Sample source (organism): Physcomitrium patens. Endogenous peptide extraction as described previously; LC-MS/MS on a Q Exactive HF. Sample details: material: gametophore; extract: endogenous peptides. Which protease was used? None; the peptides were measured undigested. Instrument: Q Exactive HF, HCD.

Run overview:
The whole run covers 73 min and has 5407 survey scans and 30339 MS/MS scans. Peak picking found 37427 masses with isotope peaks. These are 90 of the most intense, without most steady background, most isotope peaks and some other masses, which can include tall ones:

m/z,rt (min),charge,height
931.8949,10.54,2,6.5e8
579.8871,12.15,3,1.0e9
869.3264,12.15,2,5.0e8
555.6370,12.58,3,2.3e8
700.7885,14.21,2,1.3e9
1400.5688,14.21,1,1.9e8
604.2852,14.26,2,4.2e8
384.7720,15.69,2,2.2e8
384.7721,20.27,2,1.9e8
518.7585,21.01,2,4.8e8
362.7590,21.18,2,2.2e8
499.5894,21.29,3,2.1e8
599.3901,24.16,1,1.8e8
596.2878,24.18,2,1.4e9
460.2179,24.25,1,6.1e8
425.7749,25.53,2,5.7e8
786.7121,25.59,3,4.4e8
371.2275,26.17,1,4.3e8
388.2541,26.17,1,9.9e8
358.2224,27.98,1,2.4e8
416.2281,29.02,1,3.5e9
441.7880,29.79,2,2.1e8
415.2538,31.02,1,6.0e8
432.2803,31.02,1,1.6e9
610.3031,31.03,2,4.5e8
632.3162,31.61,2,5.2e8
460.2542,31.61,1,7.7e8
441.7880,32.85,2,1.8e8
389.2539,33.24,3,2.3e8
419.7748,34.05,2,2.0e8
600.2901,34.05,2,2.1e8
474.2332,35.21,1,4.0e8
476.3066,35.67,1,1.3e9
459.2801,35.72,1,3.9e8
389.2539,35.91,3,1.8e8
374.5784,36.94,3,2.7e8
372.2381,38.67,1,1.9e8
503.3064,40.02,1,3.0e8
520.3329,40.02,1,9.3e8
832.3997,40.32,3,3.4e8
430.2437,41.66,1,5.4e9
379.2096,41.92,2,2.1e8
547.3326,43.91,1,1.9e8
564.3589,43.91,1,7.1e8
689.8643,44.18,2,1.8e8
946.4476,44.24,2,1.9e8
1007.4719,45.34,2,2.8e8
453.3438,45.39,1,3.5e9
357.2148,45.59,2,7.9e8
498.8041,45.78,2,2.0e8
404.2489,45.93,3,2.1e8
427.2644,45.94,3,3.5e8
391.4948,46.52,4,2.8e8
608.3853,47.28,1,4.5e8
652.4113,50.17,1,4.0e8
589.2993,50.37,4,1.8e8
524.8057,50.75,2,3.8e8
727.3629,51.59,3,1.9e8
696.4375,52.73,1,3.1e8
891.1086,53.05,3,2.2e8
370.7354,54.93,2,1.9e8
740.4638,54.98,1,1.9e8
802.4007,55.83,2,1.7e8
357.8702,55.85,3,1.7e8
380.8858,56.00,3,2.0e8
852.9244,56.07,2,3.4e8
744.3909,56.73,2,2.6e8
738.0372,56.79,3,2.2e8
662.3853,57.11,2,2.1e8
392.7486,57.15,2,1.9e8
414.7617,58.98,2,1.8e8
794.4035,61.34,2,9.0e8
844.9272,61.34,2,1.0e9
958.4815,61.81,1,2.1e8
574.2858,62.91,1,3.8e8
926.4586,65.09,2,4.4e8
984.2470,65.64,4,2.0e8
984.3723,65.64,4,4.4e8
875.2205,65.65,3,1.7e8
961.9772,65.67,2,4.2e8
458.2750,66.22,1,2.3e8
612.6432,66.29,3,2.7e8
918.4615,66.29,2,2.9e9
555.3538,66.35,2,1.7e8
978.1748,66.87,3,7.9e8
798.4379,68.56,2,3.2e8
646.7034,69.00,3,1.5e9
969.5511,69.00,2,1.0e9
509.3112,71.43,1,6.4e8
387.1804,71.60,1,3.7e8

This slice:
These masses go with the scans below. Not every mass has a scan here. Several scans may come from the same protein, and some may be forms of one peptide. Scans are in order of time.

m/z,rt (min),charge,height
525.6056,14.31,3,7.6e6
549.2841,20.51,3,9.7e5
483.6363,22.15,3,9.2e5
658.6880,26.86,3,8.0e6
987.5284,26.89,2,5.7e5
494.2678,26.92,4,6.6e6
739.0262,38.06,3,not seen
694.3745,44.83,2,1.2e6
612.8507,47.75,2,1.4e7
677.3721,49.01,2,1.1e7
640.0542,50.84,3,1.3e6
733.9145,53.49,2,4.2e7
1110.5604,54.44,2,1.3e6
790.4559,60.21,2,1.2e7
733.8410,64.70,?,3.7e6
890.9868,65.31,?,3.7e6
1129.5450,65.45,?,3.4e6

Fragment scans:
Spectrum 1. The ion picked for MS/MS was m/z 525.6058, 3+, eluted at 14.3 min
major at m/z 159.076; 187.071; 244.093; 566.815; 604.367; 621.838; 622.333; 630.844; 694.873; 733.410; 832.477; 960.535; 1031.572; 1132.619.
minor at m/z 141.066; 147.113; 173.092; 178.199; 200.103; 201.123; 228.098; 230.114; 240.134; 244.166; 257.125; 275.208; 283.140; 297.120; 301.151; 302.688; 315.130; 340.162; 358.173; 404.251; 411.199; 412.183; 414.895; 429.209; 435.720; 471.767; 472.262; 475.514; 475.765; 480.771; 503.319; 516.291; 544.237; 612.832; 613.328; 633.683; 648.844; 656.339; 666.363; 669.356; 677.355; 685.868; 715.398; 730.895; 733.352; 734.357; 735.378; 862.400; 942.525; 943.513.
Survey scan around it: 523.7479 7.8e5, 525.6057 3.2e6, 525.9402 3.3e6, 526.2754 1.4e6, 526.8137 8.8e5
Assignments: 147.113 (y1) | 159.076 (a2) | 173.092 (internal TA) | 187.071 (b2) | 200.103 (internal AQ) | 201.123 (internal TV) | 230.114 (internal QT) | 244.093 (b3) | 257.125 (internal GAQ) | 275.208 (y2) | 283.140 (internal AQT-H2O) | 297.120 (b4-H2O) | 301.151 (internal AQT) | 302.688 (y5(2+)) | 315.130 (b4) | 358.173 (internal GAQT) | 404.251 (y3) | 429.209 (internal QTAQ) | 471.767 (y8-H2O(2+)) | 472.262 (y8-NH3(2+)) | 480.771 (y8(2+)) | 503.319 (y4) | 516.291 (y9(2+)) | 544.237 (b6) | 566.815 (y10(2+)) | 604.367 (y5) | 621.838 (y11-H2O(2+)) | 622.333 (y11-NH3(2+)) | 630.844 (y11(2+)) | 666.363 (y12(2+)) | 685.868 (y13-H2O(2+)) | 694.873 (y13(2+)) | 715.398 (y6-H2O) | 733.410 (y6) | 832.477 (y7) | 942.525 (y8-H2O) | 943.513 (y8-NH3) | 960.535 (y8) | 1031.572 (y9) | 1132.619 (y10)
Rank 1: DAGAQTAQVETVEKK (confidence 0.99)

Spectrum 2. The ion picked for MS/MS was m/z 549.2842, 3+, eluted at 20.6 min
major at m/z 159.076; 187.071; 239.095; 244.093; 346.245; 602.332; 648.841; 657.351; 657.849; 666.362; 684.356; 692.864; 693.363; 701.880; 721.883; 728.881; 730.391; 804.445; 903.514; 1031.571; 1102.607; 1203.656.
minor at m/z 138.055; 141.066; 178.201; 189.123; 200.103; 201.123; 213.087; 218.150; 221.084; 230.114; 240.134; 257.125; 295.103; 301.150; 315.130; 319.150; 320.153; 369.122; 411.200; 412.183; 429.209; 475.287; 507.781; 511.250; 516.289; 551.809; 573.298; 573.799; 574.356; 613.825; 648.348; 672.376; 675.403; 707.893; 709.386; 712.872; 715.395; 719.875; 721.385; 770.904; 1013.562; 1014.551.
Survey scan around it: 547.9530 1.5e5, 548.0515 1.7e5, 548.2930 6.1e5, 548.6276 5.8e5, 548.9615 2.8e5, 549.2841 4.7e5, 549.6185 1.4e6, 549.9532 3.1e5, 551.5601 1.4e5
Against scan 1, the neutral mass is about 71.04 Da heavier. The peaks in common include that scan's b2, b3 and b4. Shifted by that mass: scan 1's y1 to 218.150 (y2 here), y2 to 346.245 (y3 here), y3 to 475.287 (y4 here), y4 to 574.356 (y5 here), y5 to 675.403 (y6 here).
Assignments: 159.076 (a2) | 187.071 (b2) | 200.103 (internal AQ) | 201.123 (y2-NH3) | 218.150 (y2) | 230.114 (internal QT) | 244.093 (b3) | 257.125 (internal GAQ) | 301.150 (internal AQT) | 315.130 (b4) | 346.245 (y3) | 429.209 (internal QTAQ) | 475.287 (y4) | 507.781 (y9-NH3(2+)) | 516.289 (y9(2+)) | 551.809 (y10(2+)) | 574.356 (y5) | 602.332 (y11(2+)) | 657.351 (y12-H2O(2+)) | 657.849 (y12-NH3(2+)) | 666.362 (y12(2+)) | 675.403 (y6) | 693.363 (y13-NH3(2+)) | 701.880 (y13(2+)) | 721.385 (y14-H2O(2+)) | 721.883 (y14-NH3(2+)) | 730.391 (y14(2+)) | 804.445 (y7) | 903.514 (y8) | 1013.562 (y9-H2O) | 1014.551 (y9-NH3) | 1031.571 (y9) | 1102.607 (y10) | 1203.656 (y11)
Rank 1: DAGAQTAQVETVEKKA (confidence 0.99)

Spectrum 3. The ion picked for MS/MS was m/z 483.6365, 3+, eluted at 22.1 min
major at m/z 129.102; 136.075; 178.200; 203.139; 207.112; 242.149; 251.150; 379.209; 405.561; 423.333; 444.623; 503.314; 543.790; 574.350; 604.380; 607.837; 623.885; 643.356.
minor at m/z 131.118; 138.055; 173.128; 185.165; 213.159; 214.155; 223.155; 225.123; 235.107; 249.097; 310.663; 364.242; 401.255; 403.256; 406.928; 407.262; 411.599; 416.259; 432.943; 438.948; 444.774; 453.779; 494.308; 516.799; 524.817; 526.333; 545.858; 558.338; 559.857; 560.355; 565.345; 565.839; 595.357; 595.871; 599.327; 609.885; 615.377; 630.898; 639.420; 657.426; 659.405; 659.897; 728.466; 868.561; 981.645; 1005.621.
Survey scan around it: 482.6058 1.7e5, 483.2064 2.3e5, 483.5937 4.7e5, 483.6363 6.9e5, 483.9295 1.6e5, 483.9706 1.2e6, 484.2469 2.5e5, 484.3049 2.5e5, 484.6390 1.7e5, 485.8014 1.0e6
Assignments: 203.139 (y2) | 214.155 (a2) | 225.123 (b2-NH3) | 242.149 (b2) | 379.209 (b3) | 403.256 (y12(3+)) | 524.817 (b10(2+)) | 565.345 (b11-H2O(2+)) | 565.839 (b11-NH3(2+)) | 574.350 (b11(2+)) | 595.871 (y12-NH3(2+)) | 604.380 (y12(2+)) | 615.377 (b12-NH3(2+)) | 623.885 (b12(2+)) | 657.426 (y7) | 659.405 (y13-H2O(2+)) | 659.897 (y13-NH3(2+)) | 728.466 (y8)
Rank 1: IQHLTKAGAKVVLA (confidence 0.99)

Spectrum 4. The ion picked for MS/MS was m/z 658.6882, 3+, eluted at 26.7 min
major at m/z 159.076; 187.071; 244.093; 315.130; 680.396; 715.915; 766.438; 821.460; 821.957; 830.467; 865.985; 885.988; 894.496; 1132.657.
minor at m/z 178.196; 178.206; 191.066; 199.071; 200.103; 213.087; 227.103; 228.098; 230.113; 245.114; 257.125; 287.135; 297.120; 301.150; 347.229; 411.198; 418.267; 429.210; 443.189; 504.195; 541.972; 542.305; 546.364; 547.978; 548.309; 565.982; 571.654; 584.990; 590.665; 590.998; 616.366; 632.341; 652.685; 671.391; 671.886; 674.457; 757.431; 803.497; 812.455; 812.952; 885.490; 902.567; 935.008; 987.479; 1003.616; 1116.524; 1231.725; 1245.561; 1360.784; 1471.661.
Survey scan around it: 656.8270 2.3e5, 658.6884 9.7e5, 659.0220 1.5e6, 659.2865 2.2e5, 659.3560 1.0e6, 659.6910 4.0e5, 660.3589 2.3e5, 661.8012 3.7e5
Compared with scan 2, this peptide measures about 328.21 Da heavier. Recurring here: scan 2's b2, b3 and b4. Shifted by that mass: scan 2's y2 to 546.364 (y5 here), y3 to 674.457 (y6 here), y4 to 803.497 (y7 here), y5 to 902.567 (y8 here), y6 to 1003.616 (y9 here).
Assignments: 159.076 (a2) | 187.071 (b2) | 200.103 (internal AQ) | 230.113 (internal QT) | 244.093 (b3) | 257.125 (internal GAQ) | 287.135 (a4) | 297.120 (b4-H2O) | 301.150 (internal AQT) | 315.130 (b4) | 347.229 (y3) | 418.267 (y4) | 429.210 (internal QTAQ) | 443.189 (b5) | 546.364 (y5) | 616.366 (y11(2+)) | 652.685 (parent-H2O(3+)) | 671.391 (y12-H2O(2+)) | 671.886 (y12-NH3(2+)) | 674.457 (y6) | 680.396 (y12(2+)) | 715.915 (y13(2+)) | 757.431 (y14-H2O(2+)) | 766.438 (y14(2+)) | 803.497 (y7) | 821.460 (y15-H2O(2+)) | 821.957 (y15-NH3(2+)) | 830.467 (y15(2+)) | 865.985 (y16(2+)) | 885.490 (y17-H2O(2+)) | 885.988 (y17-NH3(2+)) | 894.496 (y17(2+)) | 902.567 (y8) | 1003.616 (y9) | 1132.657 (y10) | 1231.725 (y11)
Rank 1: DAGAQTAQVETVEKKASIK (confidence 0.99)
Further peaks fit a co-eluting peptide: TPPPAPAPEEEEPEPDTGD [z=3] - 191.066 (y2) | 504.195 (y5) | 632.341 (b7) | 987.479 (b10) | 1116.524 (b11) | 1245.561 (b12) | 1471.661 (b14)

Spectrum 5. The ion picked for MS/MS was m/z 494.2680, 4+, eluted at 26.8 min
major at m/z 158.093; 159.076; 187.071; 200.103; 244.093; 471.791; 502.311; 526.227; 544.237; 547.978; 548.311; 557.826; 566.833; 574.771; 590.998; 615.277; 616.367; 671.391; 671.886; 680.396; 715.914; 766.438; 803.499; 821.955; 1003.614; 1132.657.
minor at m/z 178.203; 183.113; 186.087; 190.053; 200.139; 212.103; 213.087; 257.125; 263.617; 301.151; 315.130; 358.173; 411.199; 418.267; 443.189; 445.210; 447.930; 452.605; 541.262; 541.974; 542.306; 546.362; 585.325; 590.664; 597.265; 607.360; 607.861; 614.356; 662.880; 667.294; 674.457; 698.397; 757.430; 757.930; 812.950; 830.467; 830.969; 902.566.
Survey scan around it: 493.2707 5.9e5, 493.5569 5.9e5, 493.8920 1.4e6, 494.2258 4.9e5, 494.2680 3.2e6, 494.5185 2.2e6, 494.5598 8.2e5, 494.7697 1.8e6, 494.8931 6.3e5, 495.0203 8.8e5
The same neutral mass as scan 4, at another charge and at about the same time. Recurring here: scan 4's y8, y9, y10, y11(2+), y12(2+), y13(2+), y14(2+) and y15(2+).
Assignments: 159.076 (a2) | 187.071 (b2) | 200.103 (internal AQ) | 200.139 (internal KA) | 244.093 (b3) | 257.125 (internal GAQ) | 301.151 (internal AQT) | 315.130 (b4) | 358.173 (internal GAQT) | 418.267 (y4) | 443.189 (b5) | 502.311 (y9(2+)) | 526.227 (b6-H2O) | 544.237 (b6) | 546.362 (y5) | 557.826 (y10-H2O(2+)) | 566.833 (y10(2+)) | 597.265 (b7-H2O) | 607.360 (y11-H2O(2+)) | 607.861 (y11-H2O(2+)+i) | 615.277 (b7) | 616.367 (y11(2+)) | 671.391 (y12-H2O(2+)) | 671.886 (y12-NH3(2+)) | 674.457 (y6) | 680.396 (y12(2+)) | 715.914 (y13(2+)) | 757.430 (y14-H2O(2+)) | 757.930 (y14-NH3(2+)) | 766.438 (y14(2+)) | 803.499 (y7) | 821.955 (y15-NH3(2+)) | 830.467 (y15(2+)) | 830.969 (y15(2+)+i) | 902.566 (y8) | 1003.614 (y9) | 1132.657 (y10)
Rank 1: DAGAQTAQVETVEKKASIK (confidence 0.99)

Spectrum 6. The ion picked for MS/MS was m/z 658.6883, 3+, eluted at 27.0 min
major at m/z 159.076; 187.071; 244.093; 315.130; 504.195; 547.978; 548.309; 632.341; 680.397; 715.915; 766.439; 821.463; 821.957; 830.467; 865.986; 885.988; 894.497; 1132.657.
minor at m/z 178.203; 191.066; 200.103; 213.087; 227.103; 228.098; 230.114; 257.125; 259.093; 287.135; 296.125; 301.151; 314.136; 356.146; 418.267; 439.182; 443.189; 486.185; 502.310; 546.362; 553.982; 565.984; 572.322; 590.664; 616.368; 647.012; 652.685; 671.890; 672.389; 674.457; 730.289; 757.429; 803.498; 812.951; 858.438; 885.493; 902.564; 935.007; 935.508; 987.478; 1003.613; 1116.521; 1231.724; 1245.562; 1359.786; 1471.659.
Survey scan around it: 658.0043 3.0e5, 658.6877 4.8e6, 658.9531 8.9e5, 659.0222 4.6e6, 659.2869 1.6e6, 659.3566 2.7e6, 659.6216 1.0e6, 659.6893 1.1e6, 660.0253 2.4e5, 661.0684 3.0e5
Same neutral mass as scan 5, in a different charge state and at about the same time. The peaks in common include scan 5's y9, y9(2+), y10, y11(2+), y12(2+), y13(2+), y14(2+) and y15(2+).
Assignments: 159.076 (a2) | 187.071 (b2) | 200.103 (internal AQ) | 230.114 (internal QT) | 244.093 (b3) | 257.125 (internal GAQ) | 287.135 (a4) | 301.151 (internal AQT) | 315.130 (b4) | 418.267 (y4) | 443.189 (b5) | 502.310 (y9(2+)) | 546.362 (y5) | 616.368 (y11(2+)) | 652.685 (parent-H2O(3+)) | 674.457 (y6) | 680.397 (y12(2+)) | 715.915 (y13(2+)) | 757.429 (y14-H2O(2+)) | 766.439 (y14(2+)) | 803.498 (y7) | 821.463 (y15-H2O(2+)) | 821.957 (y15-NH3(2+)) | 830.467 (y15(2+)) | 865.986 (y16(2+)) | 885.493 (y17-H2O(2+)) | 885.988 (y17-NH3(2+)) | 894.497 (y17(2+)) | 902.564 (y8) | 1003.613 (y9) | 1132.657 (y10) | 1231.724 (y11) | 1359.786 (y12)
Rank 1: DAGAQTAQVETVEKKASIK (confidence 0.99)
Further peaks fit a co-eluting peptide: TPPPAPAPEEEEPEPDTGD [z=3] - 191.066 (y2) | 504.195 (y5) | 632.341 (b7) | 730.289 (y7) | 858.438 (b9) | 987.478 (b10) | 1116.521 (b11) | 1245.562 (b12) | 1471.659 (b14)

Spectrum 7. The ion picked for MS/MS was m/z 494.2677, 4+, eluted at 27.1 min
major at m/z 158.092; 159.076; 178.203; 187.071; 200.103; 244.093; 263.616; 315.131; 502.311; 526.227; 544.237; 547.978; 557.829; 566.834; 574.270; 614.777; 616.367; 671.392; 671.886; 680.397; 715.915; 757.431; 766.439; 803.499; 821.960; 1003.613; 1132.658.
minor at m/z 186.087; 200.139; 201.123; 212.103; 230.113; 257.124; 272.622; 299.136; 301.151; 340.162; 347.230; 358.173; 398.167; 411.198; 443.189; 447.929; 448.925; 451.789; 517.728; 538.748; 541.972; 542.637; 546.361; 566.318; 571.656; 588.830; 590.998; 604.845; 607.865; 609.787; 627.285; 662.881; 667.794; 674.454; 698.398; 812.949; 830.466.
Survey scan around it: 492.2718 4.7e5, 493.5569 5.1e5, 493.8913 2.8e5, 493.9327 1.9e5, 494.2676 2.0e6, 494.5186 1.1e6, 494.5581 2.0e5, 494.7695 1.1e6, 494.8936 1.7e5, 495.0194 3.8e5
The same neutral mass as scan 4, at another charge and at about the same time. Shared peaks include scan 4's y7, y9, y10, y11(2+), y12(2+), y13(2+), y14(2+) and y15(2+).
Assignments: 159.076 (a2) | 187.071 (b2) | 200.103 (internal AQ) | 200.139 (internal KA) | 201.123 (y4-NH3(2+)) | 212.103 (internal QT-H2O) | 230.113 (internal QT) | 244.093 (b3) | 257.124 (internal GAQ) | 301.151 (internal AQT) | 315.131 (b4) | 347.230 (y3) | 358.173 (internal GAQT) | 443.189 (b5) | 451.789 (y8(2+)) | 502.311 (y9(2+)) | 526.227 (b6-H2O) | 544.237 (b6) | 546.361 (y5) | 557.829 (y10-H2O(2+)) | 566.834 (y10(2+)) | 616.367 (y11(2+)) | 671.392 (y12-H2O(2+)) | 671.886 (y12-NH3(2+)) | 674.454 (y6) | 680.397 (y12(2+)) | 715.915 (y13(2+)) | 757.431 (y14-H2O(2+)) | 766.439 (y14(2+)) | 803.499 (y7) | 821.960 (y15-NH3(2+)) | 830.466 (y15(2+)) | 1003.613 (y9) | 1132.658 (y10)
Rank 1: DAGAQTAQVETVEKKASIK (confidence 0.99)

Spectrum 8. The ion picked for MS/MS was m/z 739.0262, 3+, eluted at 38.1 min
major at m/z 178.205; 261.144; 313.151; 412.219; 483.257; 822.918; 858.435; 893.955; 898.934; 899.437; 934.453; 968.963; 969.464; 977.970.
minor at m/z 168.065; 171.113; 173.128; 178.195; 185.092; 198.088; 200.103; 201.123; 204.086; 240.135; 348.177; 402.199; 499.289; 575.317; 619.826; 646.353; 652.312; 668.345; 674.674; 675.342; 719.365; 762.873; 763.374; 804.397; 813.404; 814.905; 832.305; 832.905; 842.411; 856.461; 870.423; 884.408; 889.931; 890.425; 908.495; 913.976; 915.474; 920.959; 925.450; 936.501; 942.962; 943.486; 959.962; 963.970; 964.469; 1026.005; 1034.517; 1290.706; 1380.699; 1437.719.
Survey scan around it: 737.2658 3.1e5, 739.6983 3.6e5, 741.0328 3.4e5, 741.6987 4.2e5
Assignments: 171.113 (b2) | 173.128 (internal SL-CO) | 201.123 (internal SL) | 261.144 (y2) | 348.177 (y3) | 483.257 (b10-H2O(2+)) | 499.289 (b5) | 719.365 (b14(2+)) | 762.873 (b15(2+)) | 763.374 (b15(2+)+i) | 804.397 (b16-H2O(2+)) | 813.404 (b16(2+)) | 832.905 (b17-H2O(2+)) | 870.423 (b18(2+)) | 889.931 (b19-H2O(2+)) | 890.425 (b19-NH3(2+)) | 898.934 (b19(2+)) | 899.437 (b19(2+)+i) | 925.450 (b20-H2O(2+)) | 934.453 (b20(2+)) | 968.963 (b21-H2O(2+)) | 969.464 (b21-NH3(2+)) | 977.970 (b21(2+)) | 1026.005 (b22-NH3(2+)) | 1034.517 (b22(2+)) | 1437.719 (b14)
Rank 1: AVEKAGLADQMSHVSTGGGASLE (confidence 0.90)

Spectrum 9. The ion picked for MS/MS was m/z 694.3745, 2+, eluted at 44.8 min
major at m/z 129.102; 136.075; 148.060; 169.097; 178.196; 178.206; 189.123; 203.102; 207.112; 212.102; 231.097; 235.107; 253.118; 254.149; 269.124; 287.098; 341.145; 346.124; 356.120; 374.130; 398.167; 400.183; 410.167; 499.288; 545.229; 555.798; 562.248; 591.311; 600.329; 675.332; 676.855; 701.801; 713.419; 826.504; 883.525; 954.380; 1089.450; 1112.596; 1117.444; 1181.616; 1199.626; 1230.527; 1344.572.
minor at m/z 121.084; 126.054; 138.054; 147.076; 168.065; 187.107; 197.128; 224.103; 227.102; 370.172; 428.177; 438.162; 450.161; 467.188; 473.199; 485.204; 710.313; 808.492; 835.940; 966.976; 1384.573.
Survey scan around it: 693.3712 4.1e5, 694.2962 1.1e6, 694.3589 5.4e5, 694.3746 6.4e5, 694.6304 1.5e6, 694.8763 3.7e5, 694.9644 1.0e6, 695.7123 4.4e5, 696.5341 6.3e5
Assignments: 189.123 (y2) | 287.098 (internal GGGD) | 499.288 (b5) | 562.248 (y7) | 591.311 (b13-H2O(2+)) | 675.332 (y8) | 713.419 (b7) | 808.492 (b8-H2O) | 826.504 (b8) | 883.525 (b9) | 1112.596 (b12) | 1181.616 (b13-H2O) | 1199.626 (b13)
Rank 1: KEGAITIIGGGDSVA (confidence 0.99)
Further peaks fit a co-eluting peptide: TEDINHEDYLNGPNESFS [z=3] - 231.097 (b2) | 253.118 (y2) | 346.124 (b3) | 710.313 (b6) | 954.380 (b8) | 1117.444 (b9) | 1230.527 (b10) | 1344.572 (b11)

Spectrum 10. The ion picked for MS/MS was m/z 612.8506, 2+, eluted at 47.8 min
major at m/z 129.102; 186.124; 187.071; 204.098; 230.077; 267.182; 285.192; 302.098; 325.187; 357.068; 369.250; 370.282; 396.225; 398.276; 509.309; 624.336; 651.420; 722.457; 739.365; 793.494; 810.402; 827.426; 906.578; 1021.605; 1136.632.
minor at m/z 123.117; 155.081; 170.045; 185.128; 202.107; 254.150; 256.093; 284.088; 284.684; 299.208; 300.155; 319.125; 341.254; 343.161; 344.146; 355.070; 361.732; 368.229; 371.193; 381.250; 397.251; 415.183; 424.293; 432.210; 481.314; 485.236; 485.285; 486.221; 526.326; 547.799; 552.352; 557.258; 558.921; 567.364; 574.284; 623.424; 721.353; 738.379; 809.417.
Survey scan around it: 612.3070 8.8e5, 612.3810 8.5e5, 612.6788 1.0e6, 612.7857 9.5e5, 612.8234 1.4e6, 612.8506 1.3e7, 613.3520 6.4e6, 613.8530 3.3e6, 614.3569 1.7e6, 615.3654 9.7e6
Assignments: 155.081 (internal PG) | 185.128 (internal AL) | 186.124 (b2) | 187.071 (y2-NH3) | 204.098 (y2) | 230.077 (internal DN) | 254.150 (internal PGV) | 267.182 (b3-H2O) | 285.192 (b3) | 300.155 (internal ALD) | 302.098 (y3-NH3) | 319.125 (y3) | 325.187 (internal PGVA) | 341.254 (internal KVL) | 343.161 (internal LDN) | 361.732 (b8(2+)) | 370.282 (a4) | 371.193 (internal AALD) | 381.250 (b4-NH3) | 396.225 (internal PGVAA) | 397.251 (b9(2+)) | 398.276 (b4) | 415.183 (y4-NH3) | 432.210 (y4) | 485.236 (y5-H2O) | 486.221 (y5-NH3) | 509.309 (internal PGVAAL) | 552.352 (b6) | 557.258 (y6-NH3) | 574.284 (y6) | 623.424 (a7) | 651.420 (b7) | 722.457 (b8) | 793.494 (b9) | 809.417 (y9-H2O) | 810.402 (y9-NH3) | 827.426 (y9) | 906.578 (b10) | 1021.605 (b11)
Rank 1: GKVLPGVAALDNA (confidence 0.99)

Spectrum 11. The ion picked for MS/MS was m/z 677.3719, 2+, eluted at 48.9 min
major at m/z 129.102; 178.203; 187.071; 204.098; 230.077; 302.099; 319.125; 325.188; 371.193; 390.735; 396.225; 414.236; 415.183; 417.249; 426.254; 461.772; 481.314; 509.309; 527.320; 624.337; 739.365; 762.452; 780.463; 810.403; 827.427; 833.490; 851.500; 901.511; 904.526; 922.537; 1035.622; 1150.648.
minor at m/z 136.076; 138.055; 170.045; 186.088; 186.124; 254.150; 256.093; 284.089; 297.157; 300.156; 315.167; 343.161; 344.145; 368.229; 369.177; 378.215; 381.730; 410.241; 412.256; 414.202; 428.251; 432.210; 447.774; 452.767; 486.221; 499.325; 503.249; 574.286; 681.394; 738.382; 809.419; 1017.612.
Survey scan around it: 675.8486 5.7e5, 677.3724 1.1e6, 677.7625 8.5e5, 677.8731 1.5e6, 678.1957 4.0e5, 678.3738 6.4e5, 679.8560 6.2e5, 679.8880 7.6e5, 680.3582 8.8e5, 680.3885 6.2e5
Relative to scan 10, the neutral mass is about 129.04 Da heavier. Recurring here: scan 10's y2, y3, y4, y6 and y9. Shifted by that mass: that scan's b2 to 315.167 (b3 here), b3 to 414.236 (b4 here), b4 to 527.320 (b5 here), b6 to 681.394 (b7 here), b7 to 780.463 (b8 here).
Assignments: 186.088 (y2-H2O) | 186.124 (internal GK) | 187.071 (b2) | 204.098 (y2) | 230.077 (internal DN) | 254.150 (internal PGV) | 297.157 (b3-H2O) | 300.156 (internal ALD) | 302.099 (y3-NH3) | 315.167 (b3) | 319.125 (y3) | 325.188 (internal PGVA) | 343.161 (internal LDN) | 371.193 (internal AALD) | 381.730 (b8-H2O(2+)) | 390.735 (b8(2+)) | 396.225 (b4-H2O) | 414.202 (y4-H2O) | 414.236 (b4) | 415.183 (y4-NH3) | 417.249 (b9-H2O(2+)) | 426.254 (b9(2+)) | 432.210 (y4) | 452.767 (b10-H2O(2+)) | 461.772 (b10(2+)) | 486.221 (y5-NH3) | 499.325 (a5) | 503.249 (y5) | 509.309 (b5-H2O) | 527.320 (b5) | 574.286 (y6) | 624.337 (b13-NH3(2+)) | 681.394 (b7) | 762.452 (b8-H2O) | 780.463 (b8) | 809.419 (y9-H2O) | 810.403 (y9-NH3) | 827.427 (y9) | 833.490 (b9-H2O) | 851.500 (b9) | 904.526 (b10-H2O) | 922.537 (b10) | 1017.612 (b11-H2O) | 1035.622 (b11) | 1150.648 (b12)
Rank 1: EGKVLPGVAALDNA (confidence 0.99)

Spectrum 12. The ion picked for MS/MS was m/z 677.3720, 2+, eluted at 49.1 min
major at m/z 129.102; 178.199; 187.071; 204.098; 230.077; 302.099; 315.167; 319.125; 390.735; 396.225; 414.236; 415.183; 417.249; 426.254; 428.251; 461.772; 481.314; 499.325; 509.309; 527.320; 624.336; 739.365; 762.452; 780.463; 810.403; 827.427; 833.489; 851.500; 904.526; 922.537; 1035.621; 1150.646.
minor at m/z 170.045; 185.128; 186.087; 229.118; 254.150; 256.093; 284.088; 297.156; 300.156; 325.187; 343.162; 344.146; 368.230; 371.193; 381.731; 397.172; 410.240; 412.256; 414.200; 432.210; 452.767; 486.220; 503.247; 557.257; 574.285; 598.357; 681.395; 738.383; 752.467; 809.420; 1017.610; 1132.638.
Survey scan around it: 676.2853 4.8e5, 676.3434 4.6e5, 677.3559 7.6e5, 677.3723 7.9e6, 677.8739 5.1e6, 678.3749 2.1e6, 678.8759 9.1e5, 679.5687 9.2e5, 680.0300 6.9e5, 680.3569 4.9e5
The same precursor as scan 11 and at about the same time. The peaks in common include that scan's b11, b12, y2, y3, y4, y5, y6 and y9.
Assignments: 185.128 (internal AL) | 186.087 (y2-H2O) | 187.071 (b2) | 204.098 (y2) | 229.118 (internal LD) | 230.077 (internal DN) | 254.150 (internal PGV) | 297.156 (b3-H2O) | 300.156 (internal ALD) | 302.099 (y3-NH3) | 315.167 (b3) | 319.125 (y3) | 325.187 (internal PGVA) | 343.162 (internal LDN) | 371.193 (internal AALD) | 381.731 (b8-H2O(2+)) | 390.735 (b8(2+)) | 396.225 (b4-H2O) | 414.200 (y4-H2O) | 414.236 (b4) | 415.183 (y4-NH3) | 417.249 (b9-H2O(2+)) | 426.254 (b9(2+)) | 432.210 (y4) | 452.767 (b10-H2O(2+)) | 461.772 (b10(2+)) | 486.220 (y5-NH3) | 499.325 (a5) | 503.247 (y5) | 509.309 (b5-H2O) | 527.320 (b5) | 557.257 (y6-NH3) | 574.285 (y6) | 624.336 (b13-NH3(2+)) | 681.395 (b7) | 752.467 (a8) | 762.452 (b8-H2O) | 780.463 (b8) | 809.420 (y9-H2O) | 810.403 (y9-NH3) | 827.427 (y9) | 833.489 (b9-H2O) | 851.500 (b9) | 904.526 (b10-H2O) | 922.537 (b10) | 1017.610 (b11-H2O) | 1035.621 (b11) | 1132.638 (b12-H2O) | 1150.646 (b12)
Rank 1: EGKVLPGVAALDNA (confidence 0.99)

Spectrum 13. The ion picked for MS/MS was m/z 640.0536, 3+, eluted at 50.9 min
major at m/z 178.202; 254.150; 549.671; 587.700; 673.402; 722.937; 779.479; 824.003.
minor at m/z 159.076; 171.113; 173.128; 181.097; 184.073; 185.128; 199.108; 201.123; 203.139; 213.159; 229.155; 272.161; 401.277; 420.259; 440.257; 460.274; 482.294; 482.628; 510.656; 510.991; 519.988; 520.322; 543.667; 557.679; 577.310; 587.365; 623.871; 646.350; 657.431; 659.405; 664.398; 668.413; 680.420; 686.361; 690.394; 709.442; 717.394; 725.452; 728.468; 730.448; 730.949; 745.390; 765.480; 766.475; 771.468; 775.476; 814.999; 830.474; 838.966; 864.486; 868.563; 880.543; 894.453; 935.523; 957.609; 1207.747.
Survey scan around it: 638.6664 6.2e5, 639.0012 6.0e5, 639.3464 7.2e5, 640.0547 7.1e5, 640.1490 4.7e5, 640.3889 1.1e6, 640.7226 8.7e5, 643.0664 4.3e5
Against scan 3, this peptide measures about 469.25 Da heavier. The peaks in common include scan 3's y2, y7 and y8.
Assignments: 159.076 (b2) | 185.128 (y2-H2O) | 203.139 (y2) | 254.150 (b3-H2O) | 272.161 (b3) | 401.277 (y4) | 549.671 (y16(3+)) | 577.310 (internal PTIQH) | 587.365 (y17(3+)) | 587.700 (y17(3+)+i) | 657.431 (y7) | 659.405 (y13-H2O(2+)) | 668.413 (y13(2+)) | 690.394 (internal PTIQHL) | 728.468 (y8) | 766.475 (y15-H2O(2+)) | 775.476 (y15(2+)) | 814.999 (y16-H2O(2+)) | 824.003 (y16(2+)) | 880.543 (y17(2+)) | 957.609 (y10) | 1207.747 (y12)
Rank 1: ASLPTIQHLTKAGAKVVLA (confidence 0.99)

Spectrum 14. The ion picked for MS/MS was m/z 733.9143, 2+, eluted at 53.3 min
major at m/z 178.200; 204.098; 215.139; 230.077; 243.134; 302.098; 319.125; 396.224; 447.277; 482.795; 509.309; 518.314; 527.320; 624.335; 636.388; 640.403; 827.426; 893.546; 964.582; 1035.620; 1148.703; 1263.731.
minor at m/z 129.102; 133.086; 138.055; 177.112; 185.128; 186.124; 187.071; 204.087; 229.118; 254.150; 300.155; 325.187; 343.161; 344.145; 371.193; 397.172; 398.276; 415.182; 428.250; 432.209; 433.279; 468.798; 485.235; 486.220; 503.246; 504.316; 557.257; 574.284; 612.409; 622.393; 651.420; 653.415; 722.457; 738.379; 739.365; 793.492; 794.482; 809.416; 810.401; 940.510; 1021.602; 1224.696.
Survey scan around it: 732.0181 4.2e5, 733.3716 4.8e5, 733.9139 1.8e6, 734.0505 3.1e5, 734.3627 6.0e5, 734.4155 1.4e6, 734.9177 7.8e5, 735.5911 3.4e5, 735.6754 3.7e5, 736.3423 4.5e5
Against scan 12, the neutral mass is about 113.08 Da heavier. The peaks in common include that scan's y2, y3, y4, y5, y6 and y9. Shifted by that mass: scan 12's b2 to 300.155 (b3 here), b3 to 428.250 (b4 here), b4 to 527.320 (b5 here), b5 to 640.403 (b6 here), b7 to 794.482 (b8 here).
Assignments: 185.128 (internal AL) | 186.124 (internal GK) | 187.071 (y2-NH3) | 204.098 (y2) | 215.139 (a2) | 229.118 (internal LD) | 230.077 (internal DN) | 243.134 (b2) | 254.150 (internal PGV) | 300.155 (b3) | 302.098 (y3-NH3) | 319.125 (y3) | 325.187 (internal PGVA) | 343.161 (internal LDN) | 371.193 (internal AALD) | 396.224 (internal PGVAA) | 398.276 (internal GKVL) | 415.182 (y4-NH3) | 428.250 (b4) | 432.209 (y4) | 447.277 (b9(2+)) | 482.795 (b10(2+)) | 485.235 (y5-H2O) | 486.220 (y5-NH3) | 503.246 (y5) | 509.309 (b5-H2O) | 518.314 (b11(2+)) | 527.320 (b5) | 557.257 (y6-NH3) | 574.284 (y6) | 612.409 (a6) | 622.393 (b6-H2O) | 640.403 (b6) | 794.482 (b8) | 809.416 (y9-H2O) | 810.401 (y9-NH3) | 827.426 (y9) | 893.546 (b9) | 940.510 (y10) | 964.582 (b10) | 1035.620 (b11) | 1148.703 (b12) | 1224.696 (y13) | 1263.731 (b13)
Rank 1: LEGKVLPGVAALDNA (confidence 0.99)

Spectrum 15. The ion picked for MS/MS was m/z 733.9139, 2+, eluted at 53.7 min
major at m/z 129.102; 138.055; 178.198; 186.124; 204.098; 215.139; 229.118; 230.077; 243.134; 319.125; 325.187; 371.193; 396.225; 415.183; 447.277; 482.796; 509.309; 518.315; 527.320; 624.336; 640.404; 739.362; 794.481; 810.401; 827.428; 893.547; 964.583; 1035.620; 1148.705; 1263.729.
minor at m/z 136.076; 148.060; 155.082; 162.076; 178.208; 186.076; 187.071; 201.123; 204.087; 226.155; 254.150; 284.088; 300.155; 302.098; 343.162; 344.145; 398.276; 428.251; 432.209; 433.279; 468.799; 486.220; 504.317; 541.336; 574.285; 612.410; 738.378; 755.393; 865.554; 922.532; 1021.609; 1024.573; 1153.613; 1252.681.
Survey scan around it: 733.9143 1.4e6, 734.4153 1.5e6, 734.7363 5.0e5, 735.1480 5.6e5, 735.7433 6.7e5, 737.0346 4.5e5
The same precursor as scan 14 and at about the same time. The peaks in common include that scan's b11(2+), b12, b13, y2, y3, y4, y6 and y9.
Assignments: 155.082 (internal PG) | 186.124 (internal GK) | 187.071 (y2-NH3) | 201.123 (internal LD-CO) | 204.098 (y2) | 215.139 (a2) | 229.118 (internal LD) | 230.077 (internal DN) | 243.134 (b2) | 254.150 (internal PGV) | 300.155 (b3) | 302.098 (y3-NH3) | 319.125 (y3) | 325.187 (internal PGVA) | 343.162 (internal LDN) | 371.193 (internal AALD) | 396.225 (internal PGVAA) | 398.276 (internal GKVL) | 415.183 (y4-NH3) | 428.251 (b4) | 432.209 (y4) | 447.277 (b9(2+)) | 482.796 (b10(2+)) | 486.220 (y5-NH3) | 509.309 (b5-H2O) | 518.315 (b11(2+)) | 527.320 (b5) | 574.285 (y6) | 612.410 (a6) | 640.404 (b6) | 794.481 (b8) | 810.401 (y9-NH3) | 827.428 (y9) | 865.554 (a9) | 893.547 (b9) | 964.583 (b10) | 1035.620 (b11) | 1148.705 (b12) | 1263.729 (b13)
Rank 1: LEGKVLPGVAALDNA (confidence 0.99)

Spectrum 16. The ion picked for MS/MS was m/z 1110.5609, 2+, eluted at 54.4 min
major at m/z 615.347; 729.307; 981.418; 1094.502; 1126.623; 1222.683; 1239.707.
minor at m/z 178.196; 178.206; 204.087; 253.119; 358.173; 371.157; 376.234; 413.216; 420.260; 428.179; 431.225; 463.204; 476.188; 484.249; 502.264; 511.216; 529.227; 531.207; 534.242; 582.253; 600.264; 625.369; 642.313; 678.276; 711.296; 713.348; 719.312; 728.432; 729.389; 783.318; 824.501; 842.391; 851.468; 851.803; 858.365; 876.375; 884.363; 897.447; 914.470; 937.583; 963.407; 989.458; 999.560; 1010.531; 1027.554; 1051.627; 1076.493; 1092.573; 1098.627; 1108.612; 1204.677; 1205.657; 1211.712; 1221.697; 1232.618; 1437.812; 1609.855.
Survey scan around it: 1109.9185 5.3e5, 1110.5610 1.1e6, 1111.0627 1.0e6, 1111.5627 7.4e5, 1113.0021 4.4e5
Assignments: 253.119 (y2) | 371.157 (internal PTGD) | 413.216 (b4-H2O) | 428.179 (internal PTGDG) | 431.225 (b4) | 484.249 (b5-H2O) | 502.264 (b5) | 529.227 (internal PTGDGT) | 615.347 (b6) | 729.389 (b7) | 783.318 (y8) | 884.363 (y9) | 897.447 (b9-NH3) | 914.470 (b9) | 963.407 (y10-H2O) | 981.418 (y10) | 999.560 (a10) | 1010.531 (b10-NH3) | 1027.554 (b10) | 1076.493 (y11-H2O) | 1094.502 (y11) | 1098.627 (a11) | 1108.612 (b11-H2O) | 1126.623 (b11) | 1211.712 (a12) | 1221.697 (b12-H2O) | 1222.683 (b12-NH3) | 1239.707 (b12) | 1437.812 (b14) | 1609.855 (b16)
Rank 1: STNKAINGQLVLPTGDGTAEFS (confidence 0.99)

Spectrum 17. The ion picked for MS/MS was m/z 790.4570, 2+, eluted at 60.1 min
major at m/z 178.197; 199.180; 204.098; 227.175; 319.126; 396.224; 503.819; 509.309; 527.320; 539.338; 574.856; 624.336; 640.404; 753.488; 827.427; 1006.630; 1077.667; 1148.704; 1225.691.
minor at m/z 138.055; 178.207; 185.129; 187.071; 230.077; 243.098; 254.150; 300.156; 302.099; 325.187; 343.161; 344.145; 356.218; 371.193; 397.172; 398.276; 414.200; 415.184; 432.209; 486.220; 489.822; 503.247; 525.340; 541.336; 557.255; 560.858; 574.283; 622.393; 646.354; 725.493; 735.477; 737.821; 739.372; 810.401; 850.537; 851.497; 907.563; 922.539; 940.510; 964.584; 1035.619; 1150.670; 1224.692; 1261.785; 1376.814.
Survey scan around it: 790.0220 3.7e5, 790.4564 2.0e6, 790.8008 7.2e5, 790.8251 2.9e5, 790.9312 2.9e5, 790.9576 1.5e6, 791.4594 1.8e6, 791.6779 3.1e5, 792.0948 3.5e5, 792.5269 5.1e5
Compared with scan 14, the neutral mass is about 113.09 Da heavier. The peaks in common include scan 14's y2, y3, y4, y5, y6, y9, y10 and y13. Shifted by that mass: scan 14's b2 to 356.218 (b3 here), b4 to 541.336 (b5 here), b5 to 640.404 (b6 here), b6 to 753.488 (b7 here), b8 to 907.563 (b9 here).
Assignments: 185.129 (internal AL) | 187.071 (y2-NH3) | 199.180 (a2) | 204.098 (y2) | 227.175 (b2) | 230.077 (internal DN) | 254.150 (internal PGV) | 300.156 (internal LEG) | 302.099 (y3-NH3) | 319.126 (y3) | 325.187 (internal PGVA) | 343.161 (internal LDN) | 356.218 (b3) | 371.193 (internal AALD) | 396.224 (internal PGVAA) | 398.276 (internal GKVL) | 414.200 (y4-H2O) | 415.184 (y4-NH3) | 432.209 (y4) | 486.220 (y5-NH3) | 503.247 (y5) | 503.819 (b10(2+)) | 509.309 (internal PGVAAL) | 539.338 (b11(2+)) | 541.336 (b5) | 557.255 (y6-NH3) | 574.283 (y6) | 574.856 (b12(2+)) | 622.393 (b6-H2O) | 640.404 (b6) | 725.493 (a7) | 735.477 (b7-H2O) | 753.488 (b7) | 810.401 (y9-NH3) | 827.427 (y9) | 850.537 (b8) | 907.563 (b9) | 940.510 (y10) | 1006.630 (b10) | 1077.667 (b11) | 1148.704 (b12) | 1224.692 (y13) | 1261.785 (b13) | 1376.814 (b14)
Rank 1: LLEGKVLPGVAALDNA (confidence 0.99)

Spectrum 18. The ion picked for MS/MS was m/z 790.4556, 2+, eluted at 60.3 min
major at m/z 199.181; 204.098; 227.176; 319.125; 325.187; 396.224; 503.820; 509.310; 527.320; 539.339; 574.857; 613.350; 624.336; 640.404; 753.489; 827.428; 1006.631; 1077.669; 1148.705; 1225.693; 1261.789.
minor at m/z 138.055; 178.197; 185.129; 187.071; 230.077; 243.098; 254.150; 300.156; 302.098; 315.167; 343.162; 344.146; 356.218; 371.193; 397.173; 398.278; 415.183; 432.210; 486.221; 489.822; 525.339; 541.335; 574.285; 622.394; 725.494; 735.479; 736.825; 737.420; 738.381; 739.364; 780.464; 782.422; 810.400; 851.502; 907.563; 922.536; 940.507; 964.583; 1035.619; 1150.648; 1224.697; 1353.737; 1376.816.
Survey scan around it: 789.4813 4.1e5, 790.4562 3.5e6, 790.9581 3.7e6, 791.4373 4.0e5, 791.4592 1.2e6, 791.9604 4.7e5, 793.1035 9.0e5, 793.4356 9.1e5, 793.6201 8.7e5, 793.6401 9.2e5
Same precursor as scan 17 and at about the same time. Recurring here: scan 17's b14, y2, y3, y4, y6, y9, y10 and y13.
Assignments: 185.129 (internal AL) | 187.071 (y2-NH3) | 199.181 (a2) | 204.098 (y2) | 227.176 (b2) | 230.077 (internal DN) | 254.150 (internal PGV) | 300.156 (internal LEG) | 302.098 (y3-NH3) | 315.167 (internal EGK) | 319.125 (y3) | 325.187 (internal PGVA) | 343.162 (internal LDN) | 356.218 (b3) | 371.193 (internal AALD) | 396.224 (internal PGVAA) | 398.278 (internal GKVL) | 415.183 (y4-NH3) | 432.210 (y4) | 486.221 (y5-NH3) | 503.820 (b10(2+)) | 509.310 (internal PGVAAL) | 539.339 (b11(2+)) | 541.335 (b5) | 574.285 (y6) | 574.857 (b12(2+)) | 622.394 (b6-H2O) | 640.404 (b6) | 725.494 (a7) | 735.479 (b7-H2O) | 737.420 (b15-NH3(2+)) | 753.489 (b7) | 810.400 (y9-NH3) | 827.428 (y9) | 907.563 (b9) | 940.507 (y10) | 1006.631 (b10) | 1077.669 (b11) | 1148.705 (b12) | 1150.648 (y12-NH3) | 1224.697 (y13) | 1261.789 (b13) | 1353.737 (y14) | 1376.816 (b14)
Rank 1: LLEGKVLPGVAALDNA (confidence 0.99)

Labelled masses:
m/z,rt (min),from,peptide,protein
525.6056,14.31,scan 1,DAGAQTAQVETVEKK,Phosphoglycerate kinase (A9TC11)
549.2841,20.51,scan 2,DAGAQTAQVETVEKKA,Phosphoglycerate kinase (A9TC11)
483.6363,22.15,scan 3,IQHLTKAGAKVVLA,Phosphoglycerate kinase (A9TC11)
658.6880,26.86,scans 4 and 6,DAGAQTAQVETVEKKASIK,Phosphoglycerate kinase (A9TC11)
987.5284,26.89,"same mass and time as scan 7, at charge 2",DAGAQTAQVETVEKKASIK,Phosphoglycerate kinase (A9TC11)
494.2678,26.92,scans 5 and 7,DAGAQTAQVETVEKKASIK,Phosphoglycerate kinase (A9TC11)
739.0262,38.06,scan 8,AVEKAGLADQMSHVSTGGGASLE,Phosphoglycerate kinase (A9TC11)
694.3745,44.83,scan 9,KEGAITIIGGGDSVA,Phosphoglycerate kinase (A9TC11)
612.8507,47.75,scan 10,GKVLPGVAALDNA,Phosphoglycerate kinase (A9TC11)
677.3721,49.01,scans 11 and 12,EGKVLPGVAALDNA,Phosphoglycerate kinase (A9TC11)
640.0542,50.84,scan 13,ASLPTIQHLTKAGAKVVLA,Phosphoglycerate kinase (A9TC11)
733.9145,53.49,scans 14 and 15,LEGKVLPGVAALDNA,Phosphoglycerate kinase (A9TC11)
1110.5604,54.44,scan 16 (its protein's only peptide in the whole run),STNKAINGQLVLPTGDGTAEFS,NADH:flavin oxidoreductase/NADH oxidase N-terminal domain-containing protein (A9RBD6) (rests on one peptide)
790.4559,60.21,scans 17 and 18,LLEGKVLPGVAALDNA,Phosphoglycerate kinase (A9TC11)
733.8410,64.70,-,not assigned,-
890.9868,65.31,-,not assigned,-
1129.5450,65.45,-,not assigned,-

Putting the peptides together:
- Scans 1, 2, 3, 4, 5, 6, 7, 8, 9, 10, 11, 12, 13, 14, 15, 17 and 18: 11 peptides of Phosphoglycerate kinase (LOC112281452, A9TC11). These scans cover residues 63-81, 117-135 and 422-475 of its 475 residues.